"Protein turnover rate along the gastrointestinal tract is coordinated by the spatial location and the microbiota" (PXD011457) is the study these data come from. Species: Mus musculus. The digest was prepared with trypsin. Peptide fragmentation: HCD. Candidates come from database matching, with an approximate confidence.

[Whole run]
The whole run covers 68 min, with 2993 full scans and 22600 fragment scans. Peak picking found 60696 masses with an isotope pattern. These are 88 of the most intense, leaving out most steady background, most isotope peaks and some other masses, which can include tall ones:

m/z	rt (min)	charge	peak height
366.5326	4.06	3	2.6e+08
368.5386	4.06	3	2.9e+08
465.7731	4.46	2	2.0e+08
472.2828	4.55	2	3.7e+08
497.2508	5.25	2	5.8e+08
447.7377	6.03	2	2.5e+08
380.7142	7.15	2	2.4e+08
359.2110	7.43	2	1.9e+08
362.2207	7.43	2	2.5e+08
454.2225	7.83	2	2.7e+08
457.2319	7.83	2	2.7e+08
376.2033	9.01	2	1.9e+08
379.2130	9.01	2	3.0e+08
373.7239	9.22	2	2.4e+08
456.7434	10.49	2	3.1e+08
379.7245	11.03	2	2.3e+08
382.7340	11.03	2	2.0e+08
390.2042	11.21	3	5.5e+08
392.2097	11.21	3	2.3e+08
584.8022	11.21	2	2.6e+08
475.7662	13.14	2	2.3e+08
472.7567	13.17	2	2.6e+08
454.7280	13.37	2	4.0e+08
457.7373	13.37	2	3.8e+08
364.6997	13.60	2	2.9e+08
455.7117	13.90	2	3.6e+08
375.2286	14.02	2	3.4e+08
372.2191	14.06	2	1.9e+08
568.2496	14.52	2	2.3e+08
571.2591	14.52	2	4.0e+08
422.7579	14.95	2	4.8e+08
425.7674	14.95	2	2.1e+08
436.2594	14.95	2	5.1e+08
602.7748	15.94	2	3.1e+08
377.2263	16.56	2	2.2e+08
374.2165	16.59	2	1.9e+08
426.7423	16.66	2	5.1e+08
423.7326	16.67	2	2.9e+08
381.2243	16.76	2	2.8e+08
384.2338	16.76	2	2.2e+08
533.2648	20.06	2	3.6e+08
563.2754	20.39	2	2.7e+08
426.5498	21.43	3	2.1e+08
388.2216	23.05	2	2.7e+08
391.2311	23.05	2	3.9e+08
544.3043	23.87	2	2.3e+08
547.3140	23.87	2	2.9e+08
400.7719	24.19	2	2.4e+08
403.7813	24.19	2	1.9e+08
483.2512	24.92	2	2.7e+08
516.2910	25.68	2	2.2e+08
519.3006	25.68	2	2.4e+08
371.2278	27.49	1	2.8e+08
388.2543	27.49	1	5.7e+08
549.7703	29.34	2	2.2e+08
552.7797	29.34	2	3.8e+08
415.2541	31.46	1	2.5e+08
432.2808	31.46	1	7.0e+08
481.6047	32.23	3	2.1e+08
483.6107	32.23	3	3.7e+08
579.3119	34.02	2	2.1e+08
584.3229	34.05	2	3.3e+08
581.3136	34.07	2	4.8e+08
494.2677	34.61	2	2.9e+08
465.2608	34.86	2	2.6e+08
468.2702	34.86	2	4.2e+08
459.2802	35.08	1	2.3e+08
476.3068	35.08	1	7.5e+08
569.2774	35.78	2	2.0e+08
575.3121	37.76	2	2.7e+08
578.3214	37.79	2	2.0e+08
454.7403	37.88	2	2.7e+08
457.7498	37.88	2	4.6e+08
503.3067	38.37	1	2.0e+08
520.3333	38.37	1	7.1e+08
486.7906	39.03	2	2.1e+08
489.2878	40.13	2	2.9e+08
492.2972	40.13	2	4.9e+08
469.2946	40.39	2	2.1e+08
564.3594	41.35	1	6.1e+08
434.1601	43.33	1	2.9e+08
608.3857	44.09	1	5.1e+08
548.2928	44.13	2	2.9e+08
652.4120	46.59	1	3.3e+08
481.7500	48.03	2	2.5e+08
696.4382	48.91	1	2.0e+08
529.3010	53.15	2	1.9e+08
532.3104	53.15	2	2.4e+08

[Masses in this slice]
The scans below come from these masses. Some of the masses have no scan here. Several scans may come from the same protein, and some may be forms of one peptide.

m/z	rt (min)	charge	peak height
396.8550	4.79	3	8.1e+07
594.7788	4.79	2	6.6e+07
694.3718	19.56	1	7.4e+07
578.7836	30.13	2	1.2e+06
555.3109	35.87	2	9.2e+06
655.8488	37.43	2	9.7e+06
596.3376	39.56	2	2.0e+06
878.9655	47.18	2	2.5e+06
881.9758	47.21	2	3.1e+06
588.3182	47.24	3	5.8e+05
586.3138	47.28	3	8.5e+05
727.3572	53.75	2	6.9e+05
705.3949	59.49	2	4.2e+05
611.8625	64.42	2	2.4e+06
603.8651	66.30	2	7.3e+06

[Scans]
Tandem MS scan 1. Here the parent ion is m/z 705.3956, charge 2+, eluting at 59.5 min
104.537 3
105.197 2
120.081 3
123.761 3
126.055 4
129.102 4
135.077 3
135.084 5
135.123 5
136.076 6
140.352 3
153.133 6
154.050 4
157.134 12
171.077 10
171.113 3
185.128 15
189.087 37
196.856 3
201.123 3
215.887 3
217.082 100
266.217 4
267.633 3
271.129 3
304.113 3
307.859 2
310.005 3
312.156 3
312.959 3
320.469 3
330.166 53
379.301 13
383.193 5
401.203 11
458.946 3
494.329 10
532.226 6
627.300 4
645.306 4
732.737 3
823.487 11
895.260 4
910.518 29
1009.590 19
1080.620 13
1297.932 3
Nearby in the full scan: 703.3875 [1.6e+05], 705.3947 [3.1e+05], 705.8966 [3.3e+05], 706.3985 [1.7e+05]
Peak annotations:
153.133 → y1 +K(+6.02)
266.217 → y2 +L
379.301 → y3 +L
494.329 → y4 +D
823.487 → y7 +SEL
910.518 → y8 +S
1009.590 → y9 +V
1080.620 → y10 +A
217.082 → b2 +SE
330.166 → b3 +L
401.203 → b4 +A
135.123 → y1-18
312.156 → b3-18
383.193 → b4-18
189.087 → a2
157.134 → int. LA-28
171.113 → int. AV
185.128 → int. LA
304.113 → int. SSE
Peptide: SELAVSSELDLLK(+6.02) [confident, 99%]
Source protein: Galectin-3-binding protein (Lgals3bp, Q07797)

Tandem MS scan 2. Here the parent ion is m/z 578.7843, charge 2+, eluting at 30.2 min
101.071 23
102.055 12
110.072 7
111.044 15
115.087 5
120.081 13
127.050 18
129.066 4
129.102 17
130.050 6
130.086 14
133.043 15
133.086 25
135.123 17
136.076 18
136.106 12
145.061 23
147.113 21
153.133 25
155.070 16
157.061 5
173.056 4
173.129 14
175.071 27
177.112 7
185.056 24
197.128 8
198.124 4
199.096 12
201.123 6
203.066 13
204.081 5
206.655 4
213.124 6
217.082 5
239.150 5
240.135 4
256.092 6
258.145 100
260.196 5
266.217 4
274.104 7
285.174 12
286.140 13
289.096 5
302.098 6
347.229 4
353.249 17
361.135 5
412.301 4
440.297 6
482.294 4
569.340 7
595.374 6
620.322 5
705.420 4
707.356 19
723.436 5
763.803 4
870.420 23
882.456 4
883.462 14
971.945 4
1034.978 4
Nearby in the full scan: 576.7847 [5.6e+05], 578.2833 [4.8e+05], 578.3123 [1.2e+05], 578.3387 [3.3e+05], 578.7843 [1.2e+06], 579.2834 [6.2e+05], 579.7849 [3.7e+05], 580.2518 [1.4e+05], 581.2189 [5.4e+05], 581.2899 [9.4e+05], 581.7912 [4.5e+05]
Peak annotations:
153.133 → y1 +K(+6.02)
266.217 → y2 +L
353.249 → y3 +S
482.294 → y4 +E
595.374 → y5 +L
723.436 → y6 +Q
883.462 → y7 +C(+57.02)
203.066 → b2 +DS
274.104 → b3 +A
135.123 → y1-18
136.106 → y1-17
705.420 → y6-18
185.056 → b2-18
256.092 → b3-18
175.071 → a2
101.071 → Imm-Q
102.055 → Imm-E
133.043 → Imm-C(cam)
Peptide: DSAC(+57.02)QLESLK(+6.02) [confident, 99%]
Source protein: Ribonuclease inhibitor (Rnh1, Q91VI7)

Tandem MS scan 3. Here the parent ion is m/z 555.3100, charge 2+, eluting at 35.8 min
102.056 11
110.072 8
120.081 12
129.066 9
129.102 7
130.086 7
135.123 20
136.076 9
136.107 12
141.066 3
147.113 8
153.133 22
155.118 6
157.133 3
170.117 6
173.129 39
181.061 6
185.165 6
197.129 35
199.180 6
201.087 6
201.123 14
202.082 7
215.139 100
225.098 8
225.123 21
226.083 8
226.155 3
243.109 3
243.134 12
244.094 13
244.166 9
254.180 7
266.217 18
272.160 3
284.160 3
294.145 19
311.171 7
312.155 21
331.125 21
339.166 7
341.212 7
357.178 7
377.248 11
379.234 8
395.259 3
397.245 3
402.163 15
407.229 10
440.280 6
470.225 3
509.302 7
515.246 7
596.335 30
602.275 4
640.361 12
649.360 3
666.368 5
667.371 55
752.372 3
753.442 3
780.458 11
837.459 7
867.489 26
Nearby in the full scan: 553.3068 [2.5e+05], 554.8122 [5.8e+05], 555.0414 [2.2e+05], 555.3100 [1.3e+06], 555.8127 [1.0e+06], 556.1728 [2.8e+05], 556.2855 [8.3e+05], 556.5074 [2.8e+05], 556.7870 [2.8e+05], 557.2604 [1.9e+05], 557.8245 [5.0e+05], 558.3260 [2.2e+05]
Peak annotations:
153.133 → y1 +K(+6.02)
266.217 → y2 +L
395.259 → y3 +E
509.302 → y4 +N
596.335 → y5 +S
667.371 → y6 +A
780.458 → y7 +L
867.489 → y8 +S
243.134 → b2 +EL
135.123 → y1-18
136.107 → y1-17
377.248 → y3-18
649.360 → y6-18
225.123 → b2-18
312.155 → b3-18
102.056 → a1
215.139 → a2
173.129 → int. LS-28
201.123 → int. LS
202.082 → int. SN
226.083 → int. NE-18
244.094 → int. NE
272.160 → int. SLA
331.125 → int. SNE
339.166 → int. NEL-18
357.178 → int. NEL
402.163 → int. ASNE
Peptide: ELSLASNELK(+6.02) [confident, 99%]
Source protein: Ribonuclease inhibitor (Rnh1, Q91VI7)

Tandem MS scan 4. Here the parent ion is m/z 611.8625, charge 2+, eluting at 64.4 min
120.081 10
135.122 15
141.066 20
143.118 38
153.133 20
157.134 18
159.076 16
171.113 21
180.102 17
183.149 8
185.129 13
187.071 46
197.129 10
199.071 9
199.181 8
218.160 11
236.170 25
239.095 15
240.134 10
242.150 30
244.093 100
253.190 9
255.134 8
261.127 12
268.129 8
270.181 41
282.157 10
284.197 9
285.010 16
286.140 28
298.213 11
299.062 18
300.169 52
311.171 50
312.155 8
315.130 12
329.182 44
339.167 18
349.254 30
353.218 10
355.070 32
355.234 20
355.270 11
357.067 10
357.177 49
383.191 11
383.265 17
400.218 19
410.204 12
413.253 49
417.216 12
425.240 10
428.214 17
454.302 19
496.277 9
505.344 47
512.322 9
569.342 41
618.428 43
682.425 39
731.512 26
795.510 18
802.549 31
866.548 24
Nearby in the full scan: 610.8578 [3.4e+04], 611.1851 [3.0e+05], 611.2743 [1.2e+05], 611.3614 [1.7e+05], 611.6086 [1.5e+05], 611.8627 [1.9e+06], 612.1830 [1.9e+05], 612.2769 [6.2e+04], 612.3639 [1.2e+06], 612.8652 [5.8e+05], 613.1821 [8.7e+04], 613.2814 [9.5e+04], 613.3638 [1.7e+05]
Peak annotations:
153.133 → y1 +K(+6.02)
300.169 → y2 +M(+15.99)
413.253 → y3 +L
512.322 → y4 +V
569.342 → y5 +G
682.425 → y6 +L
795.510 → y7 +I
866.548 → y8 +A
187.071 → b2 +AD
244.093 → b3 +G
357.177 → b4 +L
428.214 → b5 +A
135.122 → y1-18
236.170 → y2-64
282.157 → y2-18
349.254 → y3-64
505.344 → y5-64
618.428 → y6-64
731.512 → y7-64
802.549 → y8-64
339.167 → b4-18
410.204 → b5-18
159.076 → a2
329.182 → a4
400.218 → a5
242.150 → int. GLA
270.181 → int. LGV
284.197 → int. ILG
286.140 → int. DGL
298.213 → int. LAI
355.234 → int. GLAI
383.265 → int. ILGV
417.216 → int. GVLM(+15.99)
Peptide: ADGLAILGVLM(+15.99)K(+6.02) [confident, 99%]
Source protein: Carbonic anhydrase 1 (Ca1, P13634)

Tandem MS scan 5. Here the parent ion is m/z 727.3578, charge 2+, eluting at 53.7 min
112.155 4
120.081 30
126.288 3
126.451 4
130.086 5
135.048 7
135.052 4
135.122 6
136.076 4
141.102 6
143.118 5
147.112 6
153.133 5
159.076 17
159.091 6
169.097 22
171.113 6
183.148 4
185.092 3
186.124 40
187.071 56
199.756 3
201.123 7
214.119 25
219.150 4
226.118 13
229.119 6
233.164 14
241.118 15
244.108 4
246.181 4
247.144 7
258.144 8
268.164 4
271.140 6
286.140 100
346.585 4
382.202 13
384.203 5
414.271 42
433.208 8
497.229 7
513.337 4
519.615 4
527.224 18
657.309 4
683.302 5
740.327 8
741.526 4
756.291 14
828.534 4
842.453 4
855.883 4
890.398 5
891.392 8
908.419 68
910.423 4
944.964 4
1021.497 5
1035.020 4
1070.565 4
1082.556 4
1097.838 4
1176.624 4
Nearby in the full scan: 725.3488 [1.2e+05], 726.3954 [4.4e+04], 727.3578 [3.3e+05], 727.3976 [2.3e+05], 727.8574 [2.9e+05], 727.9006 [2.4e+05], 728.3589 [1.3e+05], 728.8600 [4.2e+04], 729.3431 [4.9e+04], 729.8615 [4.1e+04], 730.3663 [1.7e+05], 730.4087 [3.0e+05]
Peak annotations:
153.133 → y1 +K(+6.02)
382.202 → y3 +ND
497.229 → y4 +D
683.302 → y5 +W
740.327 → y6 +G
908.419 → y8 +PA
1021.497 → y9 +I
187.071 → b2 +DA
286.140 → b3 +V
433.208 → b4 +F
135.122 → y1-18
891.392 → y8-17
159.076 → a2
258.144 → a3
141.102 → int. PA-28
143.118 → int. AV-28
169.097 → int. PA
171.113 → int. AV
219.150 → int. VF-28
226.118 → int. PAG
244.108 → int. GW
247.144 → int. VF
527.224 → int. PAGWD
120.081 → Imm-F
159.091 → Imm-W
Peptide: DAVFIPAGWDNDK(+6.02) [confident, 99%]
Source protein: Cytoplasmic dynein 1 light intermediate chain 1 (Dync1li1, Q8R1Q8)

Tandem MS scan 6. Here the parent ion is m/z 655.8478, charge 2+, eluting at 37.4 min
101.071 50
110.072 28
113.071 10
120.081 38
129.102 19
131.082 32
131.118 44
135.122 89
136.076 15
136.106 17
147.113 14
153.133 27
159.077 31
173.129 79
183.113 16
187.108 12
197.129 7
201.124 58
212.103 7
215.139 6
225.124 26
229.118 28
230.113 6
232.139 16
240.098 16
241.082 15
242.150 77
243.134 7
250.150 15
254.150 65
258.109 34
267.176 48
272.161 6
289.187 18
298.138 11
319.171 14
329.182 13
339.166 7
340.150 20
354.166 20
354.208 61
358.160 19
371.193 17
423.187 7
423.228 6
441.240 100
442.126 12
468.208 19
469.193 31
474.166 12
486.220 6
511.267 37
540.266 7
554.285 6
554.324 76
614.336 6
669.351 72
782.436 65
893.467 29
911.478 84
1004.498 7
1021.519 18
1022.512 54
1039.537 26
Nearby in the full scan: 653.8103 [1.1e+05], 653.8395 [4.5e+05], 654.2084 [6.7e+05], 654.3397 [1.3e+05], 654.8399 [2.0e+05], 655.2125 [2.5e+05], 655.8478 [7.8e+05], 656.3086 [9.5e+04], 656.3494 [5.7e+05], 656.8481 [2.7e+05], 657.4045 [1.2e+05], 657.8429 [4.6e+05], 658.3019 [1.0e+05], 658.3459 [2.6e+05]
Peak annotations:
153.133 → y1 +K(+6.02)
267.176 → y2 +N
354.208 → y3 +S
441.240 → y4 +S
554.324 → y5 +L
669.351 → y6 +D
782.436 → y7 +L
911.478 → y8 +E
1039.537 → y9 +Q
159.077 → b2 +AS
272.161 → b3 +L
135.122 → y1-18
136.106 → y1-17
250.150 → y2-17
423.228 → y4-18
893.467 → y8-18
1021.519 → y9-18
1022.512 → y9-17
511.267 → y9-18(2+)
254.150 → b3-18
131.082 → a2
173.129 → int. SL-28
183.113 → int. SL-18
201.124 → int. SL
215.139 → int. EL-28
225.124 → int. EL-18
229.118 → int. LD
230.113 → int. QE-28
240.098 → int. QE-18
242.150 → int. LQ
243.134 → int. EL
258.109 → int. QE
329.182 → int. SLQ
340.150 → int. ELD-18
358.160 → int. ELD
371.193 → int. LQE
486.220 → int. QELD
101.071 → Imm-Q
Peptide: ASLQELDLSSNK(+6.02) [confident, 99%]
Source protein: Ribonuclease inhibitor (Rnh1, Q91VI7)

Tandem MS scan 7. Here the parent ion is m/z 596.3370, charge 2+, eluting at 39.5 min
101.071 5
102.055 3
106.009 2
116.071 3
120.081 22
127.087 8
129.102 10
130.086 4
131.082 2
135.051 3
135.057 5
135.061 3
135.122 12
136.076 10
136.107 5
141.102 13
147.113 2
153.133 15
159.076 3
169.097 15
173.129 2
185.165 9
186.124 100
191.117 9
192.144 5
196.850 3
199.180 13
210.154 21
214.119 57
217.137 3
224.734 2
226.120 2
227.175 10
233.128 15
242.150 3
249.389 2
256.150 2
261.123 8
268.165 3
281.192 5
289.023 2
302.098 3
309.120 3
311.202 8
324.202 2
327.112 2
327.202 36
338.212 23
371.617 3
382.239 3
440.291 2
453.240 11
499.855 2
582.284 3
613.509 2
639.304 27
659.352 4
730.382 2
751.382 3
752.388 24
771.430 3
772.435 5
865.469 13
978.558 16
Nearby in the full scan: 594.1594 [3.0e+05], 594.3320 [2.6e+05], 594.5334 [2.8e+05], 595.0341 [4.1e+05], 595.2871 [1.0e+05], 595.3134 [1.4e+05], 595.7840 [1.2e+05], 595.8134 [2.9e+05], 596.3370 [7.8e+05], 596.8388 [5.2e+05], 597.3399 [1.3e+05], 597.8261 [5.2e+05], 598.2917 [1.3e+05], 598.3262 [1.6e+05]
Peak annotations:
153.133 → y1 +K(+6.02)
210.154 → y2 +G
281.192 → y3 +A
338.212 → y4 +G
453.240 → y5 +D
582.284 → y6 +E
639.304 → y7 +G
752.388 → y8 +L
865.469 → y9 +L
978.558 → y10 +L
214.119 → b2 +NV
327.202 → b3 +L
440.291 → b4 +L
135.122 → y1-18
136.107 → y1-17
192.144 → y2-18
186.124 → a2
199.180 → int. LL-28
227.175 → int. LL
302.098 → int. GED
102.055 → Imm-E
Peptide: NVLLLGEDGAGK(+6.02) [confident, 99%]
Source protein: Cytoplasmic dynein 1 light intermediate chain 1 (Dync1li1, Q8R1Q8)

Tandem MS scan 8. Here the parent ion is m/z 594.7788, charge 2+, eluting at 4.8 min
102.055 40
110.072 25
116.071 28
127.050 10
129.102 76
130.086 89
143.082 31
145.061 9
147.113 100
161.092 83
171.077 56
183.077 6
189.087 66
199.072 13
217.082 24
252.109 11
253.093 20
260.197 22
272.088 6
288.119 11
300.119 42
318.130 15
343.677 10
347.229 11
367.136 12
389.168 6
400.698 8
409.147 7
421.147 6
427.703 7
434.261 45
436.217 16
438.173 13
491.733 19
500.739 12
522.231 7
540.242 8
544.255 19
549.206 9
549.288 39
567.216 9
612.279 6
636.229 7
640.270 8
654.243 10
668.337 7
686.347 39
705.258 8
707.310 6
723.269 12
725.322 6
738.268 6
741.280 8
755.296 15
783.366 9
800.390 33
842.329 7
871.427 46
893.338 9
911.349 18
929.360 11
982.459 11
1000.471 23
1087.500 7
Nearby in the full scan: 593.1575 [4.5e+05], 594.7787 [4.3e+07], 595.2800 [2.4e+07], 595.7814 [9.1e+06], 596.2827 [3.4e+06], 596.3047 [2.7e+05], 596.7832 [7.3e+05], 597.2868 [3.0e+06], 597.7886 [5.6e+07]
Peak annotations:
147.113 → y1 +K
260.197 → y2 +L
347.229 → y3 +S
434.261 → y4 +S
549.288 → y5 +D
686.347 → y6 +H
343.677 → y6(2+)
800.390 → y7 +N
400.698 → y7(2+)
871.427 → y8 +A
436.217 → y8(2+)
1000.471 → y9 +E
500.739 → y9(2+)
1087.500 → y10 +S
544.255 → y10(2+)
189.087 → b2 +TS
318.130 → b3 +E
389.168 → b4 +A
640.270 → b6 +NH
755.296 → b7 +D
842.329 → b8 +S
929.360 → b9 +S
129.102 → y1-18
130.086 → y1-17
668.337 → y6-18
783.366 → y7-17
427.703 → y8-17(2+)
982.459 → y9-18
491.733 → y9-18(2+)
171.077 → b2-18
300.119 → b3-18
738.268 → b7-17
911.349 → b9-18
161.092 → a2
199.072 → int. SE-18
217.082 → int. SE
252.109 → int. NH
253.093 → int. HD
288.119 → int. SEA
367.136 → int. NHD
438.173 → int. ANHD
102.055 → Imm-E
110.072 → Imm-H
Peptide: TSEANHDSSLK [confident, 99%]
Source protein: Carbonic anhydrase 1 (Ca1, P13634)

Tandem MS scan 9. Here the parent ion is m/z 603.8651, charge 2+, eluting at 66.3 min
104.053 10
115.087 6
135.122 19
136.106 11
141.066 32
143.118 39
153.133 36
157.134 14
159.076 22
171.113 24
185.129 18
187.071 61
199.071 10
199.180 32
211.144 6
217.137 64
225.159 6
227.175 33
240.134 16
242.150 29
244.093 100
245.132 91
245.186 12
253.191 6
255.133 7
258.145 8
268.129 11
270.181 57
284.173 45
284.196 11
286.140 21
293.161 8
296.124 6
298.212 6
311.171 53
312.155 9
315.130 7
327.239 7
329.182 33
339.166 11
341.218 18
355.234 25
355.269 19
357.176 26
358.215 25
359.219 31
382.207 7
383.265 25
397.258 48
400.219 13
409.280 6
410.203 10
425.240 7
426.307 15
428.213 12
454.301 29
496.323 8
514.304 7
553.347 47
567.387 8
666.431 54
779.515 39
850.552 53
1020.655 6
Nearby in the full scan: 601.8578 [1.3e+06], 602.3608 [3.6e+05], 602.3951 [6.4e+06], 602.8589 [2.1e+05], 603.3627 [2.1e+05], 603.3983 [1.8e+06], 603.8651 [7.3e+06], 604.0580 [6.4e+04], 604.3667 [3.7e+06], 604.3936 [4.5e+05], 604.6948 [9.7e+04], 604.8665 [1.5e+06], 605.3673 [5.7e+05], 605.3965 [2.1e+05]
Relative to scan 4, the neutral mass is about 15.99 Da lighter. The peaks in common include that scan's b2, b3, b4, b5 and y1. Moved by the same mass: that scan's y2 to 284.173, y3 to 397.258, y4 to 496.323, y5 to 553.347, y6 to 666.431.
Peak annotations:
153.133 → y1 +K(+6.02)
284.173 → y2 +M
397.258 → y3 +L
496.323 → y4 +V
553.347 → y5 +G
666.431 → y6 +L
779.515 → y7 +I
850.552 → y8 +A
1020.655 → y10 +GL
187.071 → b2 +AD
244.093 → b3 +G
357.176 → b4 +L
428.213 → b5 +A
135.122 → y1-18
136.106 → y1-17
339.166 → b4-18
410.203 → b5-18
159.076 → a2
329.182 → a4
400.219 → a5
242.150 → int. GLA
270.181 → int. LGV
284.196 → int. ILG
286.140 → int. DGL
298.212 → int. LAI
355.234 → int. GLAI
383.265 → int. ILGV
104.053 → Imm-M
Peptide: ADGLAILGVLMK(+6.02) [confident, 99%]
Source protein: Carbonic anhydrase 1 (Ca1, P13634)

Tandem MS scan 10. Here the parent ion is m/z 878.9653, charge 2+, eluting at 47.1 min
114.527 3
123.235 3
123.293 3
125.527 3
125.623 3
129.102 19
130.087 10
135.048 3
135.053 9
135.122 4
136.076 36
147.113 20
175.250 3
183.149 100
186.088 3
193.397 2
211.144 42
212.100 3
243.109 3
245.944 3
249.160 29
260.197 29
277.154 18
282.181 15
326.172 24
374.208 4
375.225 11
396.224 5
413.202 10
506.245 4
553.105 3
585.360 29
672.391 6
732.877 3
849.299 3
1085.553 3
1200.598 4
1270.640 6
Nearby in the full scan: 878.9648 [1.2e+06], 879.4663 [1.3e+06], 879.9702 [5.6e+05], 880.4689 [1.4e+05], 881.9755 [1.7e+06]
Peak annotations:
147.113 → y1 +K
260.197 → y2 +I
375.225 → y3 +D
585.360 → y5 +PI
672.391 → y6 +S
1270.640 → y12
277.154 → b2 +LY
374.208 → b3 +P
129.102 → y1-18
130.087 → y1-17
249.160 → a2
183.149 → int. PI-28
186.088 → int. AN
211.144 → int. PI
243.109 → int. NQ
282.181 → int. PIA
326.172 → int. PID
396.224 → int. PIAN
413.202 → int. SPID
136.076 → Imm-Y
Peptide: LYPIANGNNQSPIDIK [confident, 99%]
Source protein: Carbonic anhydrase 1 (Ca1, P13634)

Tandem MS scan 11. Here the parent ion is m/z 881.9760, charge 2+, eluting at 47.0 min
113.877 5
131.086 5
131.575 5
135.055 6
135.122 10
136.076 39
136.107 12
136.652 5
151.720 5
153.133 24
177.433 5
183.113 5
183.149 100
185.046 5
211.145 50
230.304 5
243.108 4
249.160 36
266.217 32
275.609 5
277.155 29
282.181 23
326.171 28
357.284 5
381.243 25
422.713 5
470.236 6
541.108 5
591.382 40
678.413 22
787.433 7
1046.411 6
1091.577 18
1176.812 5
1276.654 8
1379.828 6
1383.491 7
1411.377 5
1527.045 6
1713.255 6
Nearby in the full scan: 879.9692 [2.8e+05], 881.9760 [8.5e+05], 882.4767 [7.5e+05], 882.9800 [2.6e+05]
Relative to scan 10, the neutral mass is about 6.02 Da heavier. Recurring here: scan 10's b2. Shifted by that mass: that scan's y1 to 153.133, y2 to 266.217, y3 to 381.243, y5 to 591.382, y6 to 678.413.
Peak annotations:
153.133 → y1 +K(+6.02)
266.217 → y2 +I
381.243 → y3 +D
591.382 → y5 +PI
678.413 → y6 +S
1091.577 → y10
1276.654 → y12 +AN
277.155 → b2 +LY
135.122 → y1-18
136.107 → y1-17
249.160 → a2
183.149 → int. PI-28
211.145 → int. PI
243.108 → int. NQ
282.181 → int. PIA
326.171 → int. PID
136.076 → Imm-Y
Peptide: LYPIANGNNQSPIDIK(+6.02) [confident, 99%]
Source protein: Carbonic anhydrase 1 (Ca1, P13634)

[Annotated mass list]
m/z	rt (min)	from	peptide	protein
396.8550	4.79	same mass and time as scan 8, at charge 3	TSEANHDSSLK	Ca1
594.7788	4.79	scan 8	TSEANHDSSLK	Ca1
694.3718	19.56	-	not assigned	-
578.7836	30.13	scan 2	DSAC(+57.02)QLESLK(+6.02)	Rnh1
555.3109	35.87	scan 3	ELSLASNELK(+6.02)	Rnh1
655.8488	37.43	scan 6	ASLQELDLSSNK(+6.02)	Rnh1
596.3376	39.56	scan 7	NVLLLGEDGAGK(+6.02)	Dync1li1
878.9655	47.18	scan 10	LYPIANGNNQSPIDIK	Ca1
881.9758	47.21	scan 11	LYPIANGNNQSPIDIK(+6.02)	Ca1
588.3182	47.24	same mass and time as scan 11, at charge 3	LYPIANGNNQSPIDIK(+6.02)	Ca1
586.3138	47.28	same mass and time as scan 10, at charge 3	LYPIANGNNQSPIDIK	Ca1
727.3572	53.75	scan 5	DAVFIPAGWDNDK(+6.02)	Dync1li1
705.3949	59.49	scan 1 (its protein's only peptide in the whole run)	SELAVSSELDLLK(+6.02)	Lgals3bp (rests on one peptide)
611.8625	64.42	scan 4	ADGLAILGVLM(+15.99)K(+6.02)	Ca1
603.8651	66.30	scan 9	ADGLAILGVLMK(+6.02)	Ca1

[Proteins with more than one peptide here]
- Scans 2, 3 and 6: 3 peptides of Ribonuclease inhibitor (Rnh1, Q91VI7). These scans cover residues 191-200, 222-233 and 283-292 of its 456 residues.
- Scans 4, 8, 9, 10 and 11: 3 peptides of Carbonic anhydrase 1 (Ca1, P13634). These scans cover residues 20-46 and 139-150 of its 261 residues.
- Scans 5 and 7: 2 peptides of Cytoplasmic dynein 1 light intermediate chain 1 (Dync1li1, Q8R1Q8). These scans cover residues 69-80 and 319-331 of its 523 residues.